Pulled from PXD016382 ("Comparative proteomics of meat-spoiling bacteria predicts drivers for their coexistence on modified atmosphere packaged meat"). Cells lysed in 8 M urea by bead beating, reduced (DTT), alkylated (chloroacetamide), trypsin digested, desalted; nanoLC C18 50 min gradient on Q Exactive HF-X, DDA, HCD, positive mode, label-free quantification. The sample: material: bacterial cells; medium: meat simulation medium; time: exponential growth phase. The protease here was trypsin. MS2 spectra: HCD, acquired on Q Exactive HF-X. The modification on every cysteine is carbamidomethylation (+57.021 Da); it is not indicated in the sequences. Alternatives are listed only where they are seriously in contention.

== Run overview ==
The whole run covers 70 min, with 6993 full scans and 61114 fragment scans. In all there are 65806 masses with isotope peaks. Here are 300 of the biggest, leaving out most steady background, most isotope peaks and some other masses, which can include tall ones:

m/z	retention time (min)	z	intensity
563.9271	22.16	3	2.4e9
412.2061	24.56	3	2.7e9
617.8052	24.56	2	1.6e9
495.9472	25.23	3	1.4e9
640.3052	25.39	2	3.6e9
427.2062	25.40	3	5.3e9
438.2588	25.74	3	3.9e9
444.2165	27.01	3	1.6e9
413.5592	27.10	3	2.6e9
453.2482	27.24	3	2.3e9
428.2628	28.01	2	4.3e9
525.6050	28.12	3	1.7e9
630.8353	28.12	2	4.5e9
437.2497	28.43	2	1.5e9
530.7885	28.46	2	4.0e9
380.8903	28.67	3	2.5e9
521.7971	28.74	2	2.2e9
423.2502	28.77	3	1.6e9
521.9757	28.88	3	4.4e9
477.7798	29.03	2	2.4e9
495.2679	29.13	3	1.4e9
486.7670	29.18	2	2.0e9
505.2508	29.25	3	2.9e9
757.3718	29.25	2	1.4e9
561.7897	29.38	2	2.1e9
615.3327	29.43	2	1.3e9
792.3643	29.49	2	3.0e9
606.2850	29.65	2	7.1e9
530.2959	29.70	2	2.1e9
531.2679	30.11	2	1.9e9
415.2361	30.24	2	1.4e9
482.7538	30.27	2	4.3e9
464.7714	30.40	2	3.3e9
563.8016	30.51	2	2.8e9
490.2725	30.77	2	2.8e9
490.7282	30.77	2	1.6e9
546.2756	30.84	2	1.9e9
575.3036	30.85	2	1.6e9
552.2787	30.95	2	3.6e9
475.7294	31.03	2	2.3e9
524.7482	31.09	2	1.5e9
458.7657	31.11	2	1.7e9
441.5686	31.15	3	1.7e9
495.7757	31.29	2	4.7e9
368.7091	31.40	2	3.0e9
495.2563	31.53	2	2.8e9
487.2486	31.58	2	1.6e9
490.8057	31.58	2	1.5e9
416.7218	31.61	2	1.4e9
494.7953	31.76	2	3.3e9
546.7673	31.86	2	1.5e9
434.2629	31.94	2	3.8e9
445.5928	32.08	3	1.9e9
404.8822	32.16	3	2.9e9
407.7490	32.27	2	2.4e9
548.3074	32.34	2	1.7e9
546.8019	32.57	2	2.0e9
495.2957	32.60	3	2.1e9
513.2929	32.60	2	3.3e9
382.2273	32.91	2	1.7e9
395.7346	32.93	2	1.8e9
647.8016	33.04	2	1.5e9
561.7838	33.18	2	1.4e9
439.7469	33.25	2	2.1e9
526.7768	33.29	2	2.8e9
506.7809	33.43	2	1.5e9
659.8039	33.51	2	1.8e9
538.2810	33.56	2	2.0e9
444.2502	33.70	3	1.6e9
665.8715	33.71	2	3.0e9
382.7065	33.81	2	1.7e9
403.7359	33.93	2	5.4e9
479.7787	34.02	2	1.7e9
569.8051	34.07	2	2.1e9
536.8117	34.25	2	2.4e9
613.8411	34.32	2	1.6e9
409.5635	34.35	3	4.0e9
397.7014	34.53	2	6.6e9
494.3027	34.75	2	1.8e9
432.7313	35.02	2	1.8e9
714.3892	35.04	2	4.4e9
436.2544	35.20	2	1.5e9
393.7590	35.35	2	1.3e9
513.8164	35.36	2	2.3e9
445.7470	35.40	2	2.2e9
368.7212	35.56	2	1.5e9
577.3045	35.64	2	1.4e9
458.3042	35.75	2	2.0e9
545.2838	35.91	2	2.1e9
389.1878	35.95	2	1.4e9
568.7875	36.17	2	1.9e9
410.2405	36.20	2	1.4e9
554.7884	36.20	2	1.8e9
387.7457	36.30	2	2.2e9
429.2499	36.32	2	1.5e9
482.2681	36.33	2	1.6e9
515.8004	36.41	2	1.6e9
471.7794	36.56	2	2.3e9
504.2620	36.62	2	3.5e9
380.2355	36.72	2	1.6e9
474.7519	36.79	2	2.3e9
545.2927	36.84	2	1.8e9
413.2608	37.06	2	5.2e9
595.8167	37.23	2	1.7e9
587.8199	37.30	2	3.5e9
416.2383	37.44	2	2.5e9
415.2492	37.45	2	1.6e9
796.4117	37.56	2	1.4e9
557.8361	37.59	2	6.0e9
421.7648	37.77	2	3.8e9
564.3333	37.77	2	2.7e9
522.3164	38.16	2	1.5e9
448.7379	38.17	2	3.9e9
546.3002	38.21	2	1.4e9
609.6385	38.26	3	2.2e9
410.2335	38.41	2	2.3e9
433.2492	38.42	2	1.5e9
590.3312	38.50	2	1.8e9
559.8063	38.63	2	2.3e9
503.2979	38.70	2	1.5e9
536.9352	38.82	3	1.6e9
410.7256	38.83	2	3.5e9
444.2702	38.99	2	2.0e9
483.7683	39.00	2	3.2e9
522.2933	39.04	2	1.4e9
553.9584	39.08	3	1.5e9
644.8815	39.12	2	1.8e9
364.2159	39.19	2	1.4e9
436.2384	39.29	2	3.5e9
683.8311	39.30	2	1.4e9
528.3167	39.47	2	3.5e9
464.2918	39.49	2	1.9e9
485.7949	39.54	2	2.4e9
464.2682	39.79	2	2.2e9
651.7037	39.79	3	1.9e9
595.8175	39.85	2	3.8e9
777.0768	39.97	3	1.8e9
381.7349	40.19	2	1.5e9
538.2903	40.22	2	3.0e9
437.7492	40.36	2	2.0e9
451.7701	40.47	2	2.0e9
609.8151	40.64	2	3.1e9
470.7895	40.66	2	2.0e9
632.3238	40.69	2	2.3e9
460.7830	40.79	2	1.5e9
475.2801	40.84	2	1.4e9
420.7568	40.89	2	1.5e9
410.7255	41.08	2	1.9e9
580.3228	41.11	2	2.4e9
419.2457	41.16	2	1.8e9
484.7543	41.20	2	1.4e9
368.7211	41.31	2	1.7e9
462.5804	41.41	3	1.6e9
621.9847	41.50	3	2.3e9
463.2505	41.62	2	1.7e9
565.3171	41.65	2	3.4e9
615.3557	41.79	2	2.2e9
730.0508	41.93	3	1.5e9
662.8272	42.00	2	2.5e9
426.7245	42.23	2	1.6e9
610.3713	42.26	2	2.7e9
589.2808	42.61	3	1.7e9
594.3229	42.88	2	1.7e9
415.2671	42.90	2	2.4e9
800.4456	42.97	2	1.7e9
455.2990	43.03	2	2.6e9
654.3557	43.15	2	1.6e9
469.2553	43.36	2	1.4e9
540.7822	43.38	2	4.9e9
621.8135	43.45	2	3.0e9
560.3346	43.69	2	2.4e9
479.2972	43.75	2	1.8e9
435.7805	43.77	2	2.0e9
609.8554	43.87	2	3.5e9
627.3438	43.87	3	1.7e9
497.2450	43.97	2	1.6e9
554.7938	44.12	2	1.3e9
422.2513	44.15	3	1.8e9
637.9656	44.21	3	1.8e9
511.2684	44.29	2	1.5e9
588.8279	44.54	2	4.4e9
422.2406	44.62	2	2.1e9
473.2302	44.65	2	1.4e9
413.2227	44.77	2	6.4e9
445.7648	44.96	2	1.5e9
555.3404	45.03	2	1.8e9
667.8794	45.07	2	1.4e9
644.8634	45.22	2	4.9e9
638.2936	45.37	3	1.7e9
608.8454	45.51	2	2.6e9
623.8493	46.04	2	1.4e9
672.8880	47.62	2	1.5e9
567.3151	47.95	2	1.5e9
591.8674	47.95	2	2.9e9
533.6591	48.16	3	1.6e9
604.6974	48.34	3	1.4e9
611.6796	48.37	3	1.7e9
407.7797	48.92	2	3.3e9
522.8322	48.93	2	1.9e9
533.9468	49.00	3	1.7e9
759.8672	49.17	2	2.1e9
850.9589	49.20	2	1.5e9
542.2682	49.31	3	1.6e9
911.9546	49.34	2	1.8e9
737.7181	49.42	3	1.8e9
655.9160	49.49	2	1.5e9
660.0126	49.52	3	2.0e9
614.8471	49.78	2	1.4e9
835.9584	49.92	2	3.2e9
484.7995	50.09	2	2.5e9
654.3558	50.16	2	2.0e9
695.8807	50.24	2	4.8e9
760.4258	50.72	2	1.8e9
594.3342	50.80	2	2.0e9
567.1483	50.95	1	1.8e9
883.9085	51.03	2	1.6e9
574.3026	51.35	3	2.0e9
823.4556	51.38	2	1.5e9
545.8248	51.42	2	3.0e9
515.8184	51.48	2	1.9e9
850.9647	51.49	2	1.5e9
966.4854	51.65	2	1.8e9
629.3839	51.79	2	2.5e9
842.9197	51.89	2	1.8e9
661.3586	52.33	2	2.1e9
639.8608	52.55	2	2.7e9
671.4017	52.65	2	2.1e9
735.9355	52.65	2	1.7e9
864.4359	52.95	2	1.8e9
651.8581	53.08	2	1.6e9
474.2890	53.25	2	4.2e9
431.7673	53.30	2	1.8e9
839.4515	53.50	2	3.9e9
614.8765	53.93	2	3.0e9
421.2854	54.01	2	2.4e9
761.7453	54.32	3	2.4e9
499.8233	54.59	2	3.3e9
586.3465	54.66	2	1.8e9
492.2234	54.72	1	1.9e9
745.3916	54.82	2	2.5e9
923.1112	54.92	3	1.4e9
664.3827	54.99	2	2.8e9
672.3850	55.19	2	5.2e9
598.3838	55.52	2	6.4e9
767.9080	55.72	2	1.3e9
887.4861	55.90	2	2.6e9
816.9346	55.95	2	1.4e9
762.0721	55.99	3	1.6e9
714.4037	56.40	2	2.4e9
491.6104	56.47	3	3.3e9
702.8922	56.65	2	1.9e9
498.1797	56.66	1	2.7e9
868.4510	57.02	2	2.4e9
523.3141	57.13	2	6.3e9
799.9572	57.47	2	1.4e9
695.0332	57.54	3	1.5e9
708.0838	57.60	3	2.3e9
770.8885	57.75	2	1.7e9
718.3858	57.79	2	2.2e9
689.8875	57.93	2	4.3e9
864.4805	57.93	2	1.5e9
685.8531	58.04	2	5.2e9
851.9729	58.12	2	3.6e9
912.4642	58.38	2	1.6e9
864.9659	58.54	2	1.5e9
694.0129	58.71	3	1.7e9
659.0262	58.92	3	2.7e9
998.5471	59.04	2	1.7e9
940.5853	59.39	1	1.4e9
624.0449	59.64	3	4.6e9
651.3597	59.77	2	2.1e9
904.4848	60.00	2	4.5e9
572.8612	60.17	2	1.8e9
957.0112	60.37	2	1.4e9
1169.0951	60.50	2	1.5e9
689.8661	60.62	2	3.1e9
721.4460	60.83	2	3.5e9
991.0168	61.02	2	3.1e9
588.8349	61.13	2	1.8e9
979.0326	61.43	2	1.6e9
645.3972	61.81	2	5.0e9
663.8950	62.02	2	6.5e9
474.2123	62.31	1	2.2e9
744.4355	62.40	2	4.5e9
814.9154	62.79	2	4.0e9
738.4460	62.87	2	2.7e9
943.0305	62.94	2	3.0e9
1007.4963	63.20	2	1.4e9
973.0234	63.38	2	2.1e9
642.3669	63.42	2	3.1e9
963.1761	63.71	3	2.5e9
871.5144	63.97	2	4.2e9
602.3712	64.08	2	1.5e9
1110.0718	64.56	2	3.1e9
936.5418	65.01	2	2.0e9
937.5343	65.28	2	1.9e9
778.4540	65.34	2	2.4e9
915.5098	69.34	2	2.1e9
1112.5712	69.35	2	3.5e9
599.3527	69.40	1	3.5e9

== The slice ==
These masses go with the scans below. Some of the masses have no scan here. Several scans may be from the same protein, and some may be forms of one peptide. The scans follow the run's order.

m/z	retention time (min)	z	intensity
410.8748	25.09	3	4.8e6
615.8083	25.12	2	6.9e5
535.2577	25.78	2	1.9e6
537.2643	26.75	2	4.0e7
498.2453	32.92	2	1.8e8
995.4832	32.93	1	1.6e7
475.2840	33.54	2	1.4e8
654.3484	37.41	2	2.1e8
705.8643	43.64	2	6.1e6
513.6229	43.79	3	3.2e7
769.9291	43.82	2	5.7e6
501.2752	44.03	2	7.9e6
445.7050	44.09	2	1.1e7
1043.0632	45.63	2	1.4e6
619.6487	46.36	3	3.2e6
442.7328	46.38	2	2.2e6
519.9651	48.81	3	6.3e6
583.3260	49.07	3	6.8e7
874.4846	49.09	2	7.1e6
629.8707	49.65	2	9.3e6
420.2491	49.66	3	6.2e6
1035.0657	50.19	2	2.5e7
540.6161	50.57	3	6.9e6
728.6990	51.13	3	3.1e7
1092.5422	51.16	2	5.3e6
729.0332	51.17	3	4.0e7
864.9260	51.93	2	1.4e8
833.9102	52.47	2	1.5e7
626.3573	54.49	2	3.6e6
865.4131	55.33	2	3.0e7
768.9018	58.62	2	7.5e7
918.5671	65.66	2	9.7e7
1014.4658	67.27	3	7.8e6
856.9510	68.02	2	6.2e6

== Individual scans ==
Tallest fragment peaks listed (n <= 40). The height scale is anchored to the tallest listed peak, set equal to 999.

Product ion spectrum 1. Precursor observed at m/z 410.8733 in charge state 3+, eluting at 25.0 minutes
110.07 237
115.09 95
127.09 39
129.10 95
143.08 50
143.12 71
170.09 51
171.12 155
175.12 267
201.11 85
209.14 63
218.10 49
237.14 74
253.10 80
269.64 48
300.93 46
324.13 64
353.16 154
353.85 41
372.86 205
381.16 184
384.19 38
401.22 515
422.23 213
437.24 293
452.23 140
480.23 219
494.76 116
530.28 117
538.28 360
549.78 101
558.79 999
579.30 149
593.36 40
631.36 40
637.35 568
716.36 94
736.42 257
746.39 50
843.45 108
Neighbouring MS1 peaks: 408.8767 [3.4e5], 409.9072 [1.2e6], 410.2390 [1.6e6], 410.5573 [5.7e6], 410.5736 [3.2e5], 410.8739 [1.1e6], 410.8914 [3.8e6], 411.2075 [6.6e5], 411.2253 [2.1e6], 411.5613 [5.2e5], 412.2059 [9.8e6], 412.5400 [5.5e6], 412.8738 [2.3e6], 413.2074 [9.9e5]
Possible peptides:
1) AANMPN[Deamidated]DNVKR (medium)
Ion assignments:
* 115.09 = a2
* 143.08 = b2
* 175.12 = y1
* 422.23 = y7^2
* 631.36 = y5
* 746.39 = y6
* 843.45 = y7

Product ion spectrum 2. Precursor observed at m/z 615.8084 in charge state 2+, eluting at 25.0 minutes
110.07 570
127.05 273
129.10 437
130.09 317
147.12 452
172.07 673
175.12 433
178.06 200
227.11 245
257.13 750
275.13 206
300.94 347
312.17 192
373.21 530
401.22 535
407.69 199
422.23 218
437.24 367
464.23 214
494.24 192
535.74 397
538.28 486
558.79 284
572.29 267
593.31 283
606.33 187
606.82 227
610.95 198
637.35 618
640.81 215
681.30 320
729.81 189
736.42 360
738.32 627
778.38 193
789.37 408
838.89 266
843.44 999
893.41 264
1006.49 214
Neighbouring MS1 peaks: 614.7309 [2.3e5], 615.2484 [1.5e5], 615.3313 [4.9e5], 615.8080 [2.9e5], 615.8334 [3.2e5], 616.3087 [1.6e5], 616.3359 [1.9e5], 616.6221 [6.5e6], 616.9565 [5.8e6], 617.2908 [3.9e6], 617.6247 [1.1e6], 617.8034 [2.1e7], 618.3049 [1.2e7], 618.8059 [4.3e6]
Possible peptides: no peptide assigned

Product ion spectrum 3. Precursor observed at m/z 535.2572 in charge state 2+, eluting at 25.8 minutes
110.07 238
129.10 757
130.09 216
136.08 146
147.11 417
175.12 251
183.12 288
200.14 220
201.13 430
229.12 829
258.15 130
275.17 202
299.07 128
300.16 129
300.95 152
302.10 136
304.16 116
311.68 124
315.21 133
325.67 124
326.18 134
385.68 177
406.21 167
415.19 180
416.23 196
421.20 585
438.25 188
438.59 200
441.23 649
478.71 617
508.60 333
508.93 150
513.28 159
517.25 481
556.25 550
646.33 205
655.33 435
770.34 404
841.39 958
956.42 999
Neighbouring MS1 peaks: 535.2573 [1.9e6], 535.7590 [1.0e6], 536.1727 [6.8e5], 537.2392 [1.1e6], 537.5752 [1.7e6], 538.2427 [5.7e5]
Possible peptides:
1) IDADVDHER (high)
Ion assignments:
* 110.07 = imm(H)
* 175.12 = y1
* 201.13 = a2
* 229.12 = b2
* 300.16 = b3
* 302.10 = internal-DAD
* 304.16 = y2
* 385.68 = y6^2
* 415.19 = b4
* 421.20 = y7^2
* 441.23 = y3
* 478.71 = y8^2
* 556.25 = y4
* 655.33 = y5
* 770.34 = y6
* 841.39 = y7
* 956.42 = y8

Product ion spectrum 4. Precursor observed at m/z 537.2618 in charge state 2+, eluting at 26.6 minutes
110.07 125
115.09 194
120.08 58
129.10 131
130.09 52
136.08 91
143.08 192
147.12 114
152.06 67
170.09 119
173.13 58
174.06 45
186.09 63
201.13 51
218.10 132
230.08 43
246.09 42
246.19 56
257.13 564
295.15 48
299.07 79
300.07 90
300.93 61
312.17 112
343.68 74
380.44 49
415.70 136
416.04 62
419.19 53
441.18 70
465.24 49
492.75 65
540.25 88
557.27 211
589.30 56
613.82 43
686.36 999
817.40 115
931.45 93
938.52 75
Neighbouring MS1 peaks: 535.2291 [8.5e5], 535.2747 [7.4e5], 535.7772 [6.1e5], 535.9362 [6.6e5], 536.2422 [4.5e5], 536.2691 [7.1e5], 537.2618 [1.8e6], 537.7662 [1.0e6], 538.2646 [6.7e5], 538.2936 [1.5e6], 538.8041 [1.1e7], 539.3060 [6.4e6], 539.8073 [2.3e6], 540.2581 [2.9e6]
Possible peptides:
1) AANMPNDNVK (high)
Ion assignments:
* 115.09 = a2
* 129.10 = y1-18
* 130.09 = y1-17
* 143.08 = b2
* 147.12 = y1
* 186.09 = internal-AN
* 218.10 = internal-NM-28
* 230.08 = internal-ND
* 246.09 = internal-NM
* 246.19 = y2
* 257.13 = b3
* 343.68 = y6^2
* 441.18 = internal-PNDN
* 540.25 = internal-PNDNV
* 589.30 = y5
* 686.36 = y6
* 817.40 = y7
* 931.45 = y8

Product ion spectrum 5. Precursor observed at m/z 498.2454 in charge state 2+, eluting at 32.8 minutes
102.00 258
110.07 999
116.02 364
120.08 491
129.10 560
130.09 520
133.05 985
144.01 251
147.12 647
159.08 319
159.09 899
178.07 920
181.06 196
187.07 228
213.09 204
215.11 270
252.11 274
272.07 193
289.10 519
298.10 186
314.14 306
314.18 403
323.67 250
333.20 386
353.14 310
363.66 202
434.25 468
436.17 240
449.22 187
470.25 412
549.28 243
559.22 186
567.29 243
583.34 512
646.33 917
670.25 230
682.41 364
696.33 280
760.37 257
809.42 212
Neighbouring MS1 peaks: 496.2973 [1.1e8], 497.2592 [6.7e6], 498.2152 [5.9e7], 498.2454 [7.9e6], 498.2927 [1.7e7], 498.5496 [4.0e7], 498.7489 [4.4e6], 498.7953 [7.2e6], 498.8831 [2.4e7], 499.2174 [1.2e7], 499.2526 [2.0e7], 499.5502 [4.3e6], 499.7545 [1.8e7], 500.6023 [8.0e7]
Possible peptides:
1) DALEAEGYK (high)
Ion assignments:
* 129.10 = y1-18
* 130.09 = y1-17
* 147.12 = y1
* 159.08 = a2
* 187.07 = b2
* 549.28 = y5-18
* 567.29 = y5
* 696.33 = y6
* 809.42 = y7
Probably mixed in: CQFCHNPDTWK/3 at m/z 498.21, with b2 289.10, y2 333.20, y3 434.25, b3 436.17, y5 646.33, y6 760.37

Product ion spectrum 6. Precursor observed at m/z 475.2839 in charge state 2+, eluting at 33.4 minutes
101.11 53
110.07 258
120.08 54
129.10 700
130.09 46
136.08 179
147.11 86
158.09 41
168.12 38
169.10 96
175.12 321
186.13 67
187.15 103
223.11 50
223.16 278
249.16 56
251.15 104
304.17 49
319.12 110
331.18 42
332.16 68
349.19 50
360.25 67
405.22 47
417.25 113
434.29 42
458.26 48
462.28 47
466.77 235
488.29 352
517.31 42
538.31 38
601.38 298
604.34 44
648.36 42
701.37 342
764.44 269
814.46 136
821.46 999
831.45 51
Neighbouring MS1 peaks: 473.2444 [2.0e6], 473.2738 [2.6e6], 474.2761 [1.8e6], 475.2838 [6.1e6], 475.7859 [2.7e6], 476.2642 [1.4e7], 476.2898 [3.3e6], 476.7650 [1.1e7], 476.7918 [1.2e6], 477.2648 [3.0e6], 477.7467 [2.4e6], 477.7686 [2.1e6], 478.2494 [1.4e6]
Possible peptides:
1) KGYLAIER (high)
Ion assignments:
* 101.11 = a1
* 136.08 = imm(Y)
* 158.09 = y1-17
* 168.12 = b2-18
* 169.10 = b2-17
* 175.12 = y1
* 186.13 = b2
* 304.17 = y2
* 331.18 = b3-18
* 332.16 = b3-17
* 349.19 = b3
* 405.22 = internal-GYLA
* 417.25 = y3
* 434.29 = a4
* 462.28 = b4
* 466.77 = prec-17^2
* 488.29 = y4
* 601.38 = y5
* 764.44 = y6
* 821.46 = y7

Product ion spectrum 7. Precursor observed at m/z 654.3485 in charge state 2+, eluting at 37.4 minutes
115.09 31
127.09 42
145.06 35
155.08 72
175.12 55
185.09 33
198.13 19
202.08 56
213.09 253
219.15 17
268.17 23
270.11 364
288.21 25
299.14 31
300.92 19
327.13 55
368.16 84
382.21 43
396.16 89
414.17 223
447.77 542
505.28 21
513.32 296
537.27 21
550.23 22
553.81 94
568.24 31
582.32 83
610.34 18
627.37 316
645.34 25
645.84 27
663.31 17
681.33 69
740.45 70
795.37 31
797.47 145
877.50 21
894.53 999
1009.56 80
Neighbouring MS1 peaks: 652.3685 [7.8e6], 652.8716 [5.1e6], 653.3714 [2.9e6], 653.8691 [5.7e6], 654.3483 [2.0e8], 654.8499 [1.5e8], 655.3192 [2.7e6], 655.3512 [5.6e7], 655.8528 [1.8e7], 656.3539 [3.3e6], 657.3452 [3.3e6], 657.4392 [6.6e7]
Possible peptides:
1) SGGPDPGINPQLR (high)
Ion assignments:
* 127.09 = internal-GP-28
* 145.06 = b2
* 155.08 = internal-GP
* 175.12 = y1
* 185.09 = internal-PD-28
* 202.08 = b3
* 213.09 = internal-PD
* 268.17 = internal-PGI
* 270.11 = internal-GPD
* 288.21 = y2
* 299.14 = b4
* 327.13 = internal-GGPD
* 382.21 = internal-PGIN
* 396.16 = b5-18
* 414.17 = b5
* 447.77 = y8^2
* 505.28 = y9^2
* 513.32 = y4
* 550.23 = b7-18
* 553.81 = y10^2
* 568.24 = b7
* 582.32 = y11^2
* 610.34 = y5-17
* 627.37 = y5
* 645.34 = prec-18^2
* 645.84 = prec-17^2
* 663.31 = b8-18
* 681.33 = b8
* 740.45 = y6
* 795.37 = b9
* 797.47 = y7
* 877.50 = y8-17
* 894.53 = y8
* 1009.56 = y9

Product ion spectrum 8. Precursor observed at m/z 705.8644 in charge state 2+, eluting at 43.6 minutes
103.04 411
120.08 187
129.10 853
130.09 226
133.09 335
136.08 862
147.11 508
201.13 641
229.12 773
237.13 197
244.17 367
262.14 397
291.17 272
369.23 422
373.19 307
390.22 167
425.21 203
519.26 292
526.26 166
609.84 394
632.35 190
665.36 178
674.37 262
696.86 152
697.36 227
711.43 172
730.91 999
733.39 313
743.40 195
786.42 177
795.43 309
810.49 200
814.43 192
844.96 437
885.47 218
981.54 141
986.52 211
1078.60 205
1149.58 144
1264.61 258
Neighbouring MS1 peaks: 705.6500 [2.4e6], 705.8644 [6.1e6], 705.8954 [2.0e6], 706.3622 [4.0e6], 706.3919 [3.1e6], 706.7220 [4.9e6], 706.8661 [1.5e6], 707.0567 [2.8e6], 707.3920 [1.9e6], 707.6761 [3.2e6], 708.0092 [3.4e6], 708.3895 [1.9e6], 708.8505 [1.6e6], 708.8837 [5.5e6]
Possible peptides:
1) RTDWLAAATYDK (high)
Ion assignments:
* 129.10 = y1-18
* 130.09 = y1-17
* 136.08 = imm(Y)
* 147.11 = y1
* 262.14 = y2
* 373.19 = b3
* 425.21 = y3
* 526.26 = y4
* 696.86 = prec-18^2
* 697.36 = prec-17^2
* 743.40 = b6
* 814.43 = b7
* 885.47 = b8
* 986.52 = b9
* 1149.58 = b10
* 1264.61 = b11

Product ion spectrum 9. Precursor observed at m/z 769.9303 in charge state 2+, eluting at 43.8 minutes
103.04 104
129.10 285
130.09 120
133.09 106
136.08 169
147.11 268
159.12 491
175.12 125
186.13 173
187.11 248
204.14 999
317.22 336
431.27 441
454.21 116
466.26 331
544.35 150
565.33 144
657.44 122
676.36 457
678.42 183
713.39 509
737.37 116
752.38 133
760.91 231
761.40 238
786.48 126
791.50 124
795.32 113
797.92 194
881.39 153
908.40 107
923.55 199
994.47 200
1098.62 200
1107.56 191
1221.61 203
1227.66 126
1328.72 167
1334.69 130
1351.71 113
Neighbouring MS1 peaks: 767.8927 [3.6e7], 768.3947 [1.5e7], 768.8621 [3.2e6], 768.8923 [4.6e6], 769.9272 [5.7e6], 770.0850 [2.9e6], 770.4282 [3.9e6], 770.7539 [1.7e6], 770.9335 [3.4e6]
Possible peptides:
1) IPTEGSYILVGPHR (high)
Ion assignments:
* 136.08 = imm(Y)
* 175.12 = y1
* 466.26 = y4
* 565.33 = y5
* 678.42 = y6
* 713.39 = y13^2
* 791.50 = y7
* 1098.62 = y10
* 1328.72 = y12

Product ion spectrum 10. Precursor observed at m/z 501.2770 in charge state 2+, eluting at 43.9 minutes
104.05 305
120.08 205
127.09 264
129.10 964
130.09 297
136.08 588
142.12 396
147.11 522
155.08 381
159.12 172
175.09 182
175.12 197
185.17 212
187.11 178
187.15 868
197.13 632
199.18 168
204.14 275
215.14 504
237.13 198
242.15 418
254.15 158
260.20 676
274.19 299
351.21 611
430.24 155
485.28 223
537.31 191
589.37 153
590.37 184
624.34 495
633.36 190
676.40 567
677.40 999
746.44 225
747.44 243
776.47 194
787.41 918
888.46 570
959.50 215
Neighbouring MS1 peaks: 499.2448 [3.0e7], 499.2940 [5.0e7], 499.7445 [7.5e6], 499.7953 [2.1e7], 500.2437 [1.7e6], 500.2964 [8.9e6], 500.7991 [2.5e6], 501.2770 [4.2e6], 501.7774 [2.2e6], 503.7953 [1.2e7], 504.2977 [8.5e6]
Possible peptides:
1) ITYSSVFGK (high)
Ion assignments:
* 120.08 = imm(F)
* 129.10 = y1-18
* 130.09 = y1-17
* 136.08 = imm(Y)
* 147.11 = y1
* 187.11 = y2-17
* 187.15 = a2
* 197.13 = b2-18
* 204.14 = y2
* 215.14 = b2
* 351.21 = y3
* 537.31 = y5
* 624.34 = y6
* 787.41 = y7
* 888.46 = y8

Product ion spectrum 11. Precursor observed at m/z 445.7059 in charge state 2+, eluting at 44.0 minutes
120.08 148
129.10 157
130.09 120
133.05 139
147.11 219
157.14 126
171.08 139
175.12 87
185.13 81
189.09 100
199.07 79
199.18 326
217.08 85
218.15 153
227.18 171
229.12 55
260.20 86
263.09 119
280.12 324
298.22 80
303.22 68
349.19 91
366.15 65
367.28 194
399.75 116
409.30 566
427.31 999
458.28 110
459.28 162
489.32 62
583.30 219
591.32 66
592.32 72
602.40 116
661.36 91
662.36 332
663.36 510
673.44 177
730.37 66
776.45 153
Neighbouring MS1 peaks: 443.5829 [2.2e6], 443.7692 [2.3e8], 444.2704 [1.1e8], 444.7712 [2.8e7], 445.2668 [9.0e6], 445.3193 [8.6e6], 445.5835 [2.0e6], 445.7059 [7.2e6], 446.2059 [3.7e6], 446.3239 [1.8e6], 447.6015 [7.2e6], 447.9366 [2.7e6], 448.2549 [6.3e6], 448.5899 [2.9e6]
Possible peptides:
1) CFSFMAK (high)
Ion assignments:
* 120.08 = imm(F)
* 129.10 = y1-18
* 130.09 = y1-17
* 133.05 = a1
* 147.11 = y1
* 218.15 = y2
* 280.12 = a2
* 349.19 = y3
* 366.15 = internal-SFM
* 583.30 = y5
* 730.37 = y6

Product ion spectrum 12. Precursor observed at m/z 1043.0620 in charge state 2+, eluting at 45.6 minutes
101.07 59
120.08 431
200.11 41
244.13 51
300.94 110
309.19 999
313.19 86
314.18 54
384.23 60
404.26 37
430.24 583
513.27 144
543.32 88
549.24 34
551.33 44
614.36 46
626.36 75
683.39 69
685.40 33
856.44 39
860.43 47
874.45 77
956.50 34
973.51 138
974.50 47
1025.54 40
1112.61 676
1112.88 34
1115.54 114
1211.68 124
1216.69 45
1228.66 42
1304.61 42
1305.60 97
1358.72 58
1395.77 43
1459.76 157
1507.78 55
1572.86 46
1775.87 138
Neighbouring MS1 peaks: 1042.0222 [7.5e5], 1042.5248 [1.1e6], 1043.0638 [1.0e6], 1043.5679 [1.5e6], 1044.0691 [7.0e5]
Possible peptides:
1) LAQAEITM[Oxidation]VPQTTAALPADK (high)
Ion assignments:
* 101.07 = imm(Q)
* 200.11 = internal-AQ
* 244.13 = y2-18
* 313.19 = b3
* 314.18 = internal-AEI
* 384.23 = b4
* 430.24 = y4
* 513.27 = b5
* 543.32 = y5
* 614.36 = y6
* 626.36 = b6
* 685.40 = y7
* 856.44 = b8-18
* 874.45 = b8
* 973.51 = b9
* 1112.61 = y11
* 1211.68 = y12
* 1358.72 = y13
* 1395.77 = y14-64
* 1459.76 = y14
* 1572.86 = y15

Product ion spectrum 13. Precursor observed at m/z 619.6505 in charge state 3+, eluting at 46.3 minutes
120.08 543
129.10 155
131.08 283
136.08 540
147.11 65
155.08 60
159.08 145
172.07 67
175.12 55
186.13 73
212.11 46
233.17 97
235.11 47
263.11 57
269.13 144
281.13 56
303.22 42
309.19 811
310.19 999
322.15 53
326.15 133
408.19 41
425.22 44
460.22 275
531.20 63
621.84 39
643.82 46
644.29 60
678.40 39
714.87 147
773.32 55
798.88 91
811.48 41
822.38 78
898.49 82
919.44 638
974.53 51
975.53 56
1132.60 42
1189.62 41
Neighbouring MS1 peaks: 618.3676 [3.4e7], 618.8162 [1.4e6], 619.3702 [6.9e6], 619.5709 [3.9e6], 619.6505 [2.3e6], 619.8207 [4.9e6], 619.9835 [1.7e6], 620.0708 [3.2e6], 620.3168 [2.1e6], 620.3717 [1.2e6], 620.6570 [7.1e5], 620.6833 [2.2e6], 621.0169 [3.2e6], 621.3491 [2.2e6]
Possible peptides:
1) NGGSIGETGSVGYLFDRK (fairly high)
Ion assignments:
* 120.08 = imm(F)
* 129.10 = y1-18
* 136.08 = imm(Y)
* 147.11 = y1
* 172.07 = b2
* 303.22 = y2
* 621.84 = y11^2
* 678.40 = y5
* 714.87 = y13^2
* 898.49 = y7

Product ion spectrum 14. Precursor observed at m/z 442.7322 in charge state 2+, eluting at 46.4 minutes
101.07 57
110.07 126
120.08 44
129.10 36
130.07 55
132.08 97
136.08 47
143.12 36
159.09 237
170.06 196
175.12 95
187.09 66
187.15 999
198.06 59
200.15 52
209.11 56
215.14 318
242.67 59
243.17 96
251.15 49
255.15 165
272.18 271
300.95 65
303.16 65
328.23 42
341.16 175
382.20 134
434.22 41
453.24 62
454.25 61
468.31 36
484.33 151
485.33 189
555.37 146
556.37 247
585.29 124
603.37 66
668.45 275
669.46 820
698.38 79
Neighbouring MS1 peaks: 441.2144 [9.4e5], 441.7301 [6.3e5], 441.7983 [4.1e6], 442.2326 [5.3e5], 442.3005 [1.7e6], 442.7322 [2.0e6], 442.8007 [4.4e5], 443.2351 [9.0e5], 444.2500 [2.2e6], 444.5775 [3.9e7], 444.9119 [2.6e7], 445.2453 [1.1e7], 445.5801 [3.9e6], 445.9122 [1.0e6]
Possible peptides:
1) WIMLHAN (medium)
Ion assignments:
* 110.07 = imm(H)
* 159.09 = imm(W)
* 272.18 = a2
* 341.16 = y3
* 434.22 = prec-17^2
* 454.25 = y4
* 585.29 = y5
* 698.38 = y6

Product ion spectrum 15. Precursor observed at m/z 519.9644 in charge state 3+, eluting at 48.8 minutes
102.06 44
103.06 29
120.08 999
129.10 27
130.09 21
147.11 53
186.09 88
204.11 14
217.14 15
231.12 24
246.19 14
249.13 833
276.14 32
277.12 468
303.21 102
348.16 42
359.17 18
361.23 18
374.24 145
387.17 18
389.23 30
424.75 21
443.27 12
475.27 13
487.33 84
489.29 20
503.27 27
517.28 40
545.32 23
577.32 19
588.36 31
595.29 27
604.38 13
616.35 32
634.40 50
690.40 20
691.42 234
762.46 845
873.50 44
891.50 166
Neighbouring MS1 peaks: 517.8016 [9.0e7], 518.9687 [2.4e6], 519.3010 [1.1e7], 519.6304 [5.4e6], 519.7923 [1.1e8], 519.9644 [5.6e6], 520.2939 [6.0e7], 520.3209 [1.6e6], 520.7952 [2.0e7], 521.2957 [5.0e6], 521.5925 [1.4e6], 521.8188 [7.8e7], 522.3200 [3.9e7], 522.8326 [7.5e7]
Possible peptides:
1) IHTDGALPFVTVASK as its M+2 isotope (medium)
Ion assignments:
* 120.08 = imm(F)
* 129.10 = y1-18
* 130.09 = y1-17
* 147.11 = y1
* 424.75 = y8^2
* 517.28 = b10-18^2
* 595.29 = b6
* 604.38 = y6

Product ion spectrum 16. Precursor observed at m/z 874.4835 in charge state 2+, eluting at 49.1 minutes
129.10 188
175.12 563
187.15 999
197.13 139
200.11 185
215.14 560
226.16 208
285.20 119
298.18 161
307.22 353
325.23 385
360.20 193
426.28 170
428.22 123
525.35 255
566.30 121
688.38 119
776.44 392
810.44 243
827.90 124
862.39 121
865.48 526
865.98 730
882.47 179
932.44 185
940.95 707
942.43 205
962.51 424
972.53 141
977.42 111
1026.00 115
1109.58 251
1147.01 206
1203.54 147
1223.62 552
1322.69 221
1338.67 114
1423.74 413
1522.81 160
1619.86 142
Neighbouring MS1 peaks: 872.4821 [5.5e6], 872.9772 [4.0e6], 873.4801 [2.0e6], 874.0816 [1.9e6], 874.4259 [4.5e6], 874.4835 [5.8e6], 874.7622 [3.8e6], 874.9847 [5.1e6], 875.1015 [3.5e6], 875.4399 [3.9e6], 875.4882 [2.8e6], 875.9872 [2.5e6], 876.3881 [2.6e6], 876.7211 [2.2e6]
Possible peptides:
1) KPVTVNFGEPIYIDR (high)
Ion assignments:
* 175.12 = y1
* 197.13 = internal-PV
* 226.16 = b2
* 298.18 = internal-PVT
* 307.22 = b3-18
* 325.23 = b3
* 426.28 = b4
* 525.35 = b5
* 566.30 = y4
* 776.44 = y6
* 810.44 = y14^2
* 865.48 = prec-18^2
* 865.98 = prec-17^2
* 962.51 = y8
* 972.53 = b9
* 1109.58 = y9
* 1223.62 = y10
* 1322.69 = y11
* 1423.74 = y12
* 1522.81 = y13
* 1619.86 = y14

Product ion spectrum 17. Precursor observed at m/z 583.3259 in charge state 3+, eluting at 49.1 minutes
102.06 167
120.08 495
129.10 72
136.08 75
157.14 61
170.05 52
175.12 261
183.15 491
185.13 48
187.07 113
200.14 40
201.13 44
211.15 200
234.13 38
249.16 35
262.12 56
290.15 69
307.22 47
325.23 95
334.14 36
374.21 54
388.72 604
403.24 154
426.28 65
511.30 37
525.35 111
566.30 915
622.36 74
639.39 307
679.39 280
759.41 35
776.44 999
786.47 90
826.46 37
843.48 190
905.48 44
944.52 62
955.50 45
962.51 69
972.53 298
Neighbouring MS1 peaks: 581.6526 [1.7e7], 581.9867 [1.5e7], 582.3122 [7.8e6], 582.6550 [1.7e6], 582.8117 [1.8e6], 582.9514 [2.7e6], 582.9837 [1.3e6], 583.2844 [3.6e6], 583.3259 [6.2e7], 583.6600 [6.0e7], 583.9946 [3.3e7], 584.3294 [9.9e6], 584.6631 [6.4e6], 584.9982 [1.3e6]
The same neutral mass as scan 16, in a different charge state and at about the same time. Shared peaks include that scan's b3, b4, b5, b9, y1, y4, y6 and y8.
Possible peptides:
1) KPVTVNFGEPIYIDR (high)
Ion assignments:
* 102.06 = imm(E)
* 120.08 = imm(F)
* 136.08 = imm(Y)
* 175.12 = y1
* 183.15 = internal-PI-28
* 187.07 = internal-GE
* 201.13 = internal-VT
* 211.15 = internal-PI
* 234.13 = internal-NF-28
* 262.12 = internal-NF
* 290.15 = y2
* 307.22 = b3-18
* 325.23 = b3
* 334.14 = internal-FGE
* 374.21 = internal-PIY
* 388.72 = y6^2
* 403.24 = y3
* 426.28 = b4
* 511.30 = internal-PVTVN
* 525.35 = b5
* 566.30 = y4
* 622.36 = b6-17
* 639.39 = b6
* 679.39 = y5
* 759.41 = y6-17
* 776.44 = y6
* 786.47 = b7
* 826.46 = b8-17
* 843.48 = b8
* 905.48 = y7
* 955.50 = b9-17
* 962.51 = y8
* 972.53 = b9

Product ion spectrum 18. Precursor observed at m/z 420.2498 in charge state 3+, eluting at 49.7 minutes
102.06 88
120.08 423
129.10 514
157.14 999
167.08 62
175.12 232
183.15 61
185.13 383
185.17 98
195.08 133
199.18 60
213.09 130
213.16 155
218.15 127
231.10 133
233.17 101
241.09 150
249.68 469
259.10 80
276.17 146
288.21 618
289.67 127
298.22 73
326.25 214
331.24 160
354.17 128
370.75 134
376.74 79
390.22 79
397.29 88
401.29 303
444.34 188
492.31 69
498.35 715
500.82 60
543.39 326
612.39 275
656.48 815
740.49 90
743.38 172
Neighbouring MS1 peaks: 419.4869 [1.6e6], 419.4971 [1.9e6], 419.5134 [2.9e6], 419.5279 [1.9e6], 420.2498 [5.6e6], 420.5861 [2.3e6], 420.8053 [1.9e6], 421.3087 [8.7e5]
Possible peptides:
1) EELFKNPLLR (high)
Ion assignments:
* 102.06 = a1
* 120.08 = imm(F)
* 175.12 = y1
* 231.10 = a2
* 241.09 = b2-18
* 249.68 = y4^2
* 259.10 = b2
* 276.17 = internal-FK
* 288.21 = y2
* 354.17 = b3-18
* 370.75 = y6^2
* 390.22 = internal-FKN
* 401.29 = y3
* 492.31 = y8-17^2
* 498.35 = y4
* 500.82 = y8^2
* 612.39 = y5
* 740.49 = y6
* 743.38 = b6-18
Probably mixed in: AIIVIIAK/2 at m/z 420.81, with b2 185.13, y2 218.15, b3 298.22, y3 331.24, b4 397.29, y5 543.39, y6 656.48

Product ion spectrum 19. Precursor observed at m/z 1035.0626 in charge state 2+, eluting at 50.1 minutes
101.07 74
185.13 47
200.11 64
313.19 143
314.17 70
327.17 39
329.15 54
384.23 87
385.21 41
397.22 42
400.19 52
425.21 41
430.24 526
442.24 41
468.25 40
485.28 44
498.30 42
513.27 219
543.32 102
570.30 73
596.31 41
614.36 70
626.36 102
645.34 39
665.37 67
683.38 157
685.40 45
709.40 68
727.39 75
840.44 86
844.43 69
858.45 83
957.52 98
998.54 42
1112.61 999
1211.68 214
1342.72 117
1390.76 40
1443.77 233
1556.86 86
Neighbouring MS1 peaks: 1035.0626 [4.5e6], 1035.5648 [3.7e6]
Against scan 12, the neutral mass is about 16.00 Da lighter. Shared peaks include scan 12's b5, b6, y4, y5, y6, y7, y11 and y12. Moved by the same mass: scan 12's b8 to 858.45, b9 to 957.52, y13 to 1342.72, y14 to 1443.77, y15 to 1556.86.
Possible peptides:
1) LAQAEITMVPQTTAALPADK (high)
Ion assignments:
* 101.07 = imm(Q)
* 185.13 = b2
* 200.11 = internal-AQ
* 313.19 = b3
* 314.17 = internal-AEI
* 327.17 = internal-PQT
* 329.15 = internal-QAE
* 384.23 = b4
* 397.22 = internal-LPAD
* 400.19 = internal-AQAE
* 430.24 = y4
* 442.24 = internal-QAEI
* 485.28 = a5
* 513.27 = b5
* 543.32 = y5
* 570.30 = internal-PQTTAA
* 614.36 = y6
* 626.36 = b6
* 685.40 = y7
* 709.40 = b7-18
* 840.44 = b8-18
* 858.45 = b8
* 957.52 = b9
* 1112.61 = y11
* 1211.68 = y12
* 1342.72 = y13
* 1443.77 = y14
* 1556.86 = y15

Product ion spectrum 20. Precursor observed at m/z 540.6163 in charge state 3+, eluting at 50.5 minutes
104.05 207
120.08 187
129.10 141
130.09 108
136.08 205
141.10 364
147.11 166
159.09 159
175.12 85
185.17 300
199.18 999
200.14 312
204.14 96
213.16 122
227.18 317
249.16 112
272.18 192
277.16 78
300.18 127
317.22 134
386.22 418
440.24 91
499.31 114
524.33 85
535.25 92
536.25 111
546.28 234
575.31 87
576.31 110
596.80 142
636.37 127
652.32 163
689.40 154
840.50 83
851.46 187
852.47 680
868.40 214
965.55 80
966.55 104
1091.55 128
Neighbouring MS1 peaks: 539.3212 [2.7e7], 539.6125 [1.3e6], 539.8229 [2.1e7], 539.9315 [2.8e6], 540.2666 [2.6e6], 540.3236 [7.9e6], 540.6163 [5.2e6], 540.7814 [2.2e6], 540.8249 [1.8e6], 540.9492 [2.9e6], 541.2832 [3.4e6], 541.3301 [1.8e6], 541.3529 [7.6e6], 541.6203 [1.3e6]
Possible peptides:
1) IWQTPDGWHLPGGR (high)
Ion assignments:
* 159.09 = imm(W)
* 175.12 = y1
* 272.18 = a2
* 300.18 = b2
* 386.22 = y4
* 440.24 = y8^2
* 499.31 = y5
* 546.28 = y10^2
* 596.80 = y11^2
* 636.37 = y6
* 652.32 = y12-17^2
* 1091.55 = y10

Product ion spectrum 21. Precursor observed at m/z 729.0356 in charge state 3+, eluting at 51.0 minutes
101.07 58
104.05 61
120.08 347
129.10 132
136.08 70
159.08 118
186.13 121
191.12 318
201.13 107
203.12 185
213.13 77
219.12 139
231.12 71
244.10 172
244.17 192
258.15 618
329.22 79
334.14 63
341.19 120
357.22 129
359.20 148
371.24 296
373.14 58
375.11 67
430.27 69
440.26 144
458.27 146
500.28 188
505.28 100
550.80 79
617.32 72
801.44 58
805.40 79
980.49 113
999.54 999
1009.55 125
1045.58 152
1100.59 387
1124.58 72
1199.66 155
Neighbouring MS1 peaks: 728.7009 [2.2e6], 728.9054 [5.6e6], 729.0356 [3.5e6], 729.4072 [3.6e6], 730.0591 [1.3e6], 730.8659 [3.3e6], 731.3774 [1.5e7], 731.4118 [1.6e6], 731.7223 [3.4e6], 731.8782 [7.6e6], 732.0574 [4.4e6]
Possible peptides:
1) AFDQLDQEIDPTFKYEPK as its M+1 isotope (fairly high)
Ion assignments:
* 101.07 = imm(Q)
* 120.08 = imm(F)
* 129.10 = y1-18
* 136.08 = imm(Y)
* 191.12 = a2
* 219.12 = b2
* 244.17 = y2
* 334.14 = b3
* 373.14 = internal-DQE
* 505.28 = y8^2
* 805.40 = y13^2
* 1009.55 = y8
* 1124.58 = y9

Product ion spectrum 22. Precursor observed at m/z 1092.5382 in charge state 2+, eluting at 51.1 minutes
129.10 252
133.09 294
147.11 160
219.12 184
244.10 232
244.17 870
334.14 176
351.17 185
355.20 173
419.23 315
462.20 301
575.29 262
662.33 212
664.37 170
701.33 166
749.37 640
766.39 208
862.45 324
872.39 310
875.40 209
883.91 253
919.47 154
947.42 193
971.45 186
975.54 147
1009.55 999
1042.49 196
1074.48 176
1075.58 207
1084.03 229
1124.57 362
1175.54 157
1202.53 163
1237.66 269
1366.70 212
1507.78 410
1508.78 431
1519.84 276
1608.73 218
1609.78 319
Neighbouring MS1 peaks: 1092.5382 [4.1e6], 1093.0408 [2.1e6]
Possible peptides:
1) AFDQLDQEIDPTFKYEPK (fairly high)
Ion assignments:
* 129.10 = y1-18
* 147.11 = y1
* 219.12 = b2
* 244.10 = internal-DQ
* 244.17 = y2
* 334.14 = b3
* 355.20 = y3-18
* 462.20 = b4
* 575.29 = b5
* 664.37 = y5
* 947.42 = b8
* 1009.55 = y8
* 1042.49 = b9-18
* 1084.03 = prec-17^2
* 1124.57 = y9
* 1175.54 = b10
* 1237.66 = y10
* 1366.70 = y11
* 1609.78 = y13

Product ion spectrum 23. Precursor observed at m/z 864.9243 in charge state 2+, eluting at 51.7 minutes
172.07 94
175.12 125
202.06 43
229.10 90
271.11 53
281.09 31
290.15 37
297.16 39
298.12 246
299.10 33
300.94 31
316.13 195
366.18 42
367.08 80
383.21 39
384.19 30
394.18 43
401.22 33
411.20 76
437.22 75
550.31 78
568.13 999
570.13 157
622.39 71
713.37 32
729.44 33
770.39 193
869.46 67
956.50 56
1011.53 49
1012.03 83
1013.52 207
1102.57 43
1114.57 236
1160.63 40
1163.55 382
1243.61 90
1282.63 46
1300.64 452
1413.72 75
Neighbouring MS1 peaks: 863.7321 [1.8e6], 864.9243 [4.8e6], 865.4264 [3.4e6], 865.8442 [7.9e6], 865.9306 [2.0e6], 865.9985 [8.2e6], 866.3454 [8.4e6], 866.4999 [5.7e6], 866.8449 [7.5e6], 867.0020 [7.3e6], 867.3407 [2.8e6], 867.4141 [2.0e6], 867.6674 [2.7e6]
Compared with scan 13, this peptide measures about 128.10 Da lighter. Recurring here: scan 13's b2. Shifted by that mass: scan 13's y2 to 175.12 (y1 here), y5 to 550.31 (y4 here), y7 to 770.39 (y6 here).
Possible peptides:
1) NGGSIGETGSVGYLFDR (high)
Ion assignments:
* 172.07 = b2
* 175.12 = y1
* 229.10 = b3
* 290.15 = y2
* 298.12 = b4-18
* 299.10 = b4-17
* 316.13 = b4
* 411.20 = b5-18
* 437.22 = y3
* 550.31 = y4
* 713.37 = y5
* 770.39 = y6
* 869.46 = y7
* 956.50 = y8
* 1013.52 = y9
* 1114.57 = y10
* 1243.61 = y11
* 1282.63 = y12-18
* 1300.64 = y12
* 1413.72 = y13

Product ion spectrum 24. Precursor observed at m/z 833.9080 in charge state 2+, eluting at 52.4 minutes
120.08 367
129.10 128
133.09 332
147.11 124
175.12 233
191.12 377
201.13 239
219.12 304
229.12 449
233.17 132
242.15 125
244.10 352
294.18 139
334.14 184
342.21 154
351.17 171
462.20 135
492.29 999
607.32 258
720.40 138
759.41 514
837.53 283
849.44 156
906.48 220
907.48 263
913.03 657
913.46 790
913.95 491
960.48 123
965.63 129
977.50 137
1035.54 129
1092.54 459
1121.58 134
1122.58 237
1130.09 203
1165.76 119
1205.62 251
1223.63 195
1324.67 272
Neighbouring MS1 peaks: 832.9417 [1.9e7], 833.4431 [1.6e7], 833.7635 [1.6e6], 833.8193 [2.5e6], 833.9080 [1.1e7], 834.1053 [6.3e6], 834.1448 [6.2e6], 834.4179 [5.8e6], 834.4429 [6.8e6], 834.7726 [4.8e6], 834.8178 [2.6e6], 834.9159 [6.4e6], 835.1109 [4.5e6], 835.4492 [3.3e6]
Against scan 22, the neutral mass is about 517.26 Da lighter. Shared peaks include scan 22's b2, b3, b4 and y1. Moved by the same mass: scan 22's y8 to 492.29 (y4 here), y9 to 607.32 (y5 here), y10 to 720.40 (y6 here), y11 to 849.44 (y7 here), y13 to 1092.54 (y9 here).
Possible peptides:
1) AFDQLDQEIDPTFK (fairly high)
Ion assignments:
* 120.08 = imm(F)
* 129.10 = y1-18
* 147.11 = y1
* 191.12 = a2
* 219.12 = b2
* 294.18 = y2
* 334.14 = b3
* 462.20 = b4
* 492.29 = y4
* 607.32 = y5
* 720.40 = y6
* 849.44 = y7
* 960.48 = y8-17
* 977.50 = y8
* 1092.54 = y9
* 1205.62 = y10
Probably mixed in: DLITTSQFPGTTLDR/2 at m/z 832.94, with y1 175.12, b2 229.12, b3 342.21, y7 759.41, y8 906.48, y10 1121.58

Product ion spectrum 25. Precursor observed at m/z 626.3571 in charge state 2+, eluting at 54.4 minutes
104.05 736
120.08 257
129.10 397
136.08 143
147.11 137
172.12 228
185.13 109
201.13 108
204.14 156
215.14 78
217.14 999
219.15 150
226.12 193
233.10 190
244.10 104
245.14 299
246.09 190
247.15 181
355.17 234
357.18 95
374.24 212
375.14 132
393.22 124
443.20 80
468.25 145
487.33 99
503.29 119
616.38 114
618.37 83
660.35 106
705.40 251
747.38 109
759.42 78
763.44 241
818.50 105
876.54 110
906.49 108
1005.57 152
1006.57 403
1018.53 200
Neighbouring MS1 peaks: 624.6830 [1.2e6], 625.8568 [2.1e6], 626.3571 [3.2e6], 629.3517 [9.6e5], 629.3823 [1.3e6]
Possible peptides:
1) FVVFVLNGNSR (medium)
Ion assignments:
* 120.08 = imm(F)
* 219.15 = a2
* 247.15 = b2
* 660.35 = y6
* 759.42 = y7
* 906.49 = y8

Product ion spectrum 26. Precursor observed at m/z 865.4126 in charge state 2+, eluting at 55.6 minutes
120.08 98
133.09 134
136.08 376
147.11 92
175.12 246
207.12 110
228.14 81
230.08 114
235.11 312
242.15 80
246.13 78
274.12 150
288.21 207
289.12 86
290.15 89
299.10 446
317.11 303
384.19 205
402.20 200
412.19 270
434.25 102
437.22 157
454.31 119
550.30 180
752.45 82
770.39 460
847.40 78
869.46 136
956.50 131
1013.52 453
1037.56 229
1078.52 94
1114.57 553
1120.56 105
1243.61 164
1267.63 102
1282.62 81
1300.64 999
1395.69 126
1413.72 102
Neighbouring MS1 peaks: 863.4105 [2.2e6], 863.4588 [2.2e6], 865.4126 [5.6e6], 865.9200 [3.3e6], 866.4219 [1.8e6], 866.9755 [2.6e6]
Relative to scan 23, the neutral mass is about 0.98 Da heavier. The peaks in common include scan 23's y6, y7, y8, y9, y10, y11, y12 and y13. Shifted by that mass: scan 23's b3 to 230.08, b4 to 317.11.
Possible peptides:
1) N[Deamidated]GGSIGETGSVGYLFDR (high)
Ion assignments:
* 120.08 = imm(F)
* 136.08 = imm(Y)
* 175.12 = y1
* 230.08 = b3
* 289.12 = a4
* 290.15 = y2
* 299.10 = b4-18
* 317.11 = b4
* 412.19 = b5-18
* 437.22 = y3
* 550.30 = y4
* 770.39 = y6
* 869.46 = y7
* 956.50 = y8
* 1013.52 = y9
* 1114.57 = y10
* 1243.61 = y11
* 1282.62 = y12-18
* 1300.64 = y12
* 1413.72 = y13

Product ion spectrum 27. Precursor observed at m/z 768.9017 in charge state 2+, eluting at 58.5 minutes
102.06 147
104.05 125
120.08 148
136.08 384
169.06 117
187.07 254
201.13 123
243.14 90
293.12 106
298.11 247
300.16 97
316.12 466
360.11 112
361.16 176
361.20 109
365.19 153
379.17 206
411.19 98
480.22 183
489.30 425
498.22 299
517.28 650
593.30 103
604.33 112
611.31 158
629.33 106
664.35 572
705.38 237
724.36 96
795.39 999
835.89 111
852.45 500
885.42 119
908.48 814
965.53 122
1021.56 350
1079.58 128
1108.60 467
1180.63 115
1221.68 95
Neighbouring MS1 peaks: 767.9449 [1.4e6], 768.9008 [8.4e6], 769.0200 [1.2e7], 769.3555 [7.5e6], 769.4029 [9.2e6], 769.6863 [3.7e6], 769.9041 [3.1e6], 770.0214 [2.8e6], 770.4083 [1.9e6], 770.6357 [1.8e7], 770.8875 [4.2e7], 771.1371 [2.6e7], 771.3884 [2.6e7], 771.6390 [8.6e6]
Possible peptides:
1) EGELSLIMFPSGTR (high)
Ion assignments:
* 102.06 = a1
* 104.05 = imm(M)
* 120.08 = imm(F)
* 169.06 = b2-18
* 187.07 = b2
* 201.13 = internal-LS
* 243.14 = internal-EL
* 298.11 = b3-18
* 300.16 = internal-GEL
* 316.12 = b3
* 411.19 = b4-18
* 498.22 = b5-18
* 517.28 = y5
* 611.31 = b6-18
* 629.33 = b6
* 664.35 = y6
* 795.39 = y7
* 908.48 = y8
* 1021.56 = y9
* 1108.60 = y10
* 1221.68 = y11

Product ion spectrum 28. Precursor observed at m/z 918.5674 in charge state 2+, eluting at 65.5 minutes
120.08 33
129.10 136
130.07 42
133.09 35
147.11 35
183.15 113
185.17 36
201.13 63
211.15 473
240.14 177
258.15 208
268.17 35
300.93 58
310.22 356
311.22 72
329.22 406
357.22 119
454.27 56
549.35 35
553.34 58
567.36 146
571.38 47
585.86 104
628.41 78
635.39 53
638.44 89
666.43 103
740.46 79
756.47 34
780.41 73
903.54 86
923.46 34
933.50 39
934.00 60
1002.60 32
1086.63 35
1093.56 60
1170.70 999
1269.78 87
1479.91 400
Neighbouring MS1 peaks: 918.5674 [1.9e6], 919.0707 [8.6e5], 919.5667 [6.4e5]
Possible peptides:
1) LSGVPLVPAVFQGPLTIK (high)
Ion assignments:
* 120.08 = imm(F)
* 129.10 = y1-18
* 147.11 = y1
* 183.15 = internal-PL-28
* 201.13 = b2
* 211.15 = internal-PL
* 240.14 = b3-18
* 258.15 = b3
* 268.17 = internal-VPA
* 310.22 = internal-VPL
* 329.22 = a4
* 357.22 = b4
* 454.27 = b5
* 549.35 = b6-18
* 567.36 = b6
* 571.38 = y5
* 585.86 = y11^2
* 628.41 = y6
* 635.39 = y12^2
* 638.44 = a7
* 666.43 = b7
* 740.46 = y14^2
* 756.47 = y7
* 903.54 = y8
* 1002.60 = y9
* 1170.70 = y11
* 1269.78 = y12
* 1479.91 = y14

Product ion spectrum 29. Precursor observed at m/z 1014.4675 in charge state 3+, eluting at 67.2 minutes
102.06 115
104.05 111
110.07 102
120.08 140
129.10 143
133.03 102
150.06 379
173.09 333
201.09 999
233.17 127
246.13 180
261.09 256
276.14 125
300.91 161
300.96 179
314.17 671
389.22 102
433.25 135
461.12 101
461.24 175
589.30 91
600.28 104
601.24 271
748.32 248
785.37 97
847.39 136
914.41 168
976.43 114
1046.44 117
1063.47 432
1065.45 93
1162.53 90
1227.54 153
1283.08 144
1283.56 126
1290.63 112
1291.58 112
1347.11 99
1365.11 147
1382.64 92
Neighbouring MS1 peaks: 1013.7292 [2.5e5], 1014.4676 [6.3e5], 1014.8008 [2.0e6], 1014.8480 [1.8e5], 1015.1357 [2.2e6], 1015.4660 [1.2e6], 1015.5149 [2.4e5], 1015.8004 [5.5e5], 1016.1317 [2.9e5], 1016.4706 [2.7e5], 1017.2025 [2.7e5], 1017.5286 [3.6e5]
Possible peptides:
1) AELFQTMLDKLEDDDDVSEVFHNAEM (fairly high)
Ion assignments:
* 102.06 = imm(E)
* 104.05 = imm(M)
* 110.07 = imm(H)
* 120.08 = imm(F)
* 150.06 = y1
* 173.09 = a2
* 201.09 = b2
* 261.09 = y2-18
* 276.14 = internal-FQ
* 314.17 = b3
* 389.22 = internal-LFQ
* 433.25 = a4
* 461.12 = internal-DDDD
* 461.24 = b4
* 589.30 = b5
* 601.24 = y5
* 748.32 = y6
* 847.39 = y7
* 976.43 = y8
* 1046.44 = y9-17
* 1063.47 = y9
* 1162.53 = y10

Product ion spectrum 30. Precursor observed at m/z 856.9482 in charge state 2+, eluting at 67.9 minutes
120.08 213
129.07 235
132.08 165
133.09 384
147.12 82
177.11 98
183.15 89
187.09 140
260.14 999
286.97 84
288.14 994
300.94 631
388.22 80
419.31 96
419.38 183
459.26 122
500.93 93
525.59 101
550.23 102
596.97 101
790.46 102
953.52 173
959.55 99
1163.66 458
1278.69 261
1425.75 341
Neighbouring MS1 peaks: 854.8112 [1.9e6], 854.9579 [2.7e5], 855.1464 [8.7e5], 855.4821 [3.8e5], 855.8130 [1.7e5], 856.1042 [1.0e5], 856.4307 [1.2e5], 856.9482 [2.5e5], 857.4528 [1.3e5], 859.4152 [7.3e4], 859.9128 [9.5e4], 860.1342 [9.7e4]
Possible peptides:
1) TWFDPIYFALAGSPK (high)
Ion assignments:
* 120.08 = imm(F)
* 129.07 = internal-AG
* 147.12 = y1
* 260.14 = a2
* 288.14 = b2
* 388.22 = y4
* 459.26 = y5
* 550.23 = b4
* 790.46 = y8
* 953.52 = y9
* 1163.66 = y11
* 1278.69 = y12
* 1425.75 = y13

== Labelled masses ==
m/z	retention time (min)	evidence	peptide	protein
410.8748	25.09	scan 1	AANMPN[Deamidated]DNVKR (uncertain)	Probable transcriptional regulatory protein CKN69_12720 (A0A5F0MD44), if the peptide is right
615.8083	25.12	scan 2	unknown	-
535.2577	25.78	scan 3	IDADVDHER	LssY-like C-terminal domain-containing protein (A0A5F0MTJ7)
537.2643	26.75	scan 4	AANMPNDNVK	Probable transcriptional regulatory protein CKN69_12720 (A0A5F0MD44)
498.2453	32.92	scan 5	DALEAEGYK	Probable transcriptional regulatory protein CKN69_12720 (A0A5F0MD44)
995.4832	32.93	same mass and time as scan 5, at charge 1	DALEAEGYK	Probable transcriptional regulatory protein CKN69_12720 (A0A5F0MD44)
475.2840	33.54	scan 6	KGYLAIER	Probable transcriptional regulatory protein CKN69_12720 (A0A5F0MD44)
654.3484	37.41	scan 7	SGGPDPGINPQLR	Probable transcriptional regulatory protein CKN69_12720 (A0A5F0MD44)
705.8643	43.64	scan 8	RTDWLAAATYDK	LssY-like C-terminal domain-containing protein (A0A5F0MTJ7)
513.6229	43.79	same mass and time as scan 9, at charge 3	IPTEGSYILVGPHR	1-acyl-sn-glycerol-3-phosphate acyltransferase (A0A2R7ZZN4)
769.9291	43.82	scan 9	IPTEGSYILVGPHR	1-acyl-sn-glycerol-3-phosphate acyltransferase (A0A2R7ZZN4)
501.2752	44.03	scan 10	ITYSSVFGK	LssY-like C-terminal domain-containing protein (A0A5F0MTJ7)
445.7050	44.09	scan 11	CFSFMAK	1-acyl-sn-glycerol-3-phosphate acyltransferase (A0A2R7ZZN4)
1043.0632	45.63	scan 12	LAQAEITM[Oxidation]VPQTTAALPADK	a variant or close relative of Probable transcriptional regulatory protein CKN69_12720 (A0A5F0MD44)
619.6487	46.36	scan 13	NGGSIGETGSVGYLFDRK	Probable transcriptional regulatory protein CKN69_12720 (A0A5F0MD44)
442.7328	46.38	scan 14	WIMLHAN (uncertain)	1-acyl-sn-glycerol-3-phosphate acyltransferase (A0A2R7ZZN4), if the peptide is right
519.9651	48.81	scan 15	IHTDGALPFVTVASK as its M+2 isotope (uncertain)	LssY-like C-terminal domain-containing protein (A0A5F0MTJ7), if the peptide is right
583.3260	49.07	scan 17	KPVTVNFGEPIYIDR	1-acyl-sn-glycerol-3-phosphate acyltransferase (A0A2R7ZZN4)
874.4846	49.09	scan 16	KPVTVNFGEPIYIDR	1-acyl-sn-glycerol-3-phosphate acyltransferase (A0A2R7ZZN4)
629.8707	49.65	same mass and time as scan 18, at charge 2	EELFKNPLLR	1-acyl-sn-glycerol-3-phosphate acyltransferase (A0A2R7ZZN4)
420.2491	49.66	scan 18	EELFKNPLLR	1-acyl-sn-glycerol-3-phosphate acyltransferase (A0A2R7ZZN4)
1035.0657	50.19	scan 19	LAQAEITMVPQTTAALPADK	a variant or close relative of Probable transcriptional regulatory protein CKN69_12720 (A0A5F0MD44)
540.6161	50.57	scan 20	IWQTPDGWHLPGGR	LssY-like C-terminal domain-containing protein (A0A5F0MTJ7)
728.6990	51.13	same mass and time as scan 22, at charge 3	AFDQLDQEIDPTFKYEPK	1-acyl-sn-glycerol-3-phosphate acyltransferase (A0A2R7ZZN4)
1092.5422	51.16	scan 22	AFDQLDQEIDPTFKYEPK	1-acyl-sn-glycerol-3-phosphate acyltransferase (A0A2R7ZZN4)
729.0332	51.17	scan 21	AFDQLDQEIDPTFKYEPK as its M+1 isotope	1-acyl-sn-glycerol-3-phosphate acyltransferase (A0A2R7ZZN4)
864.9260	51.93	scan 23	NGGSIGETGSVGYLFDR	Probable transcriptional regulatory protein CKN69_12720 (A0A5F0MD44)
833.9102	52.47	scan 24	AFDQLDQEIDPTFK	1-acyl-sn-glycerol-3-phosphate acyltransferase (A0A2R7ZZN4)
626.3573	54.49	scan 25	FVVFVLNGNSR (uncertain)	1-acyl-sn-glycerol-3-phosphate acyltransferase (A0A2R7ZZN4), if the peptide is right
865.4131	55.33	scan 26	N[Deamidated]GGSIGETGSVGYLFDR	Probable transcriptional regulatory protein CKN69_12720 (A0A5F0MD44)
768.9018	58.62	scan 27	EGELSLIMFPSGTR	1-acyl-sn-glycerol-3-phosphate acyltransferase (A0A2R7ZZN4)
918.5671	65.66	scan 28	LSGVPLVPAVFQGPLTIK	1-acyl-sn-glycerol-3-phosphate acyltransferase (A0A2R7ZZN4)
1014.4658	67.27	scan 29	AELFQTMLDKLEDDDDVSEVFHNAEM	Probable transcriptional regulatory protein CKN69_12720 (A0A5F0MD44)
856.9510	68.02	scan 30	TWFDPIYFALAGSPK	1-acyl-sn-glycerol-3-phosphate acyltransferase (A0A2R7ZZN4)

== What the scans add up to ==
- Scans 3, 8, 10 and 20: 4 peptides of LssY-like C-terminal domain-containing protein (CKN69_09985, A0A5F0MTJ7). These scans cover residues 105-113, 150-175 and 190-198 of its 255 residues. Scan 15 may belong here too.
- Scans 4, 5, 6, 7, 12, 13, 19, 23, 26 and 29: 8 peptides of Probable transcriptional regulatory protein CKN69_12720 (CKN69_12720, A0A5F0MD44) or of its close relatives. Scan 1 may belong here too.
- Scans 9, 11, 16, 17, 18, 21, 22, 24, 27, 28 and 30: 9 peptides of 1-acyl-sn-glycerol-3-phosphate acyltransferase (CKN69_09345, A0A2R7ZZN4). These scans cover residues 29-74, 104-117, 132-149, 155-169 and 188-205 of its 206 residues. Scans 14 and 25 may belong here too.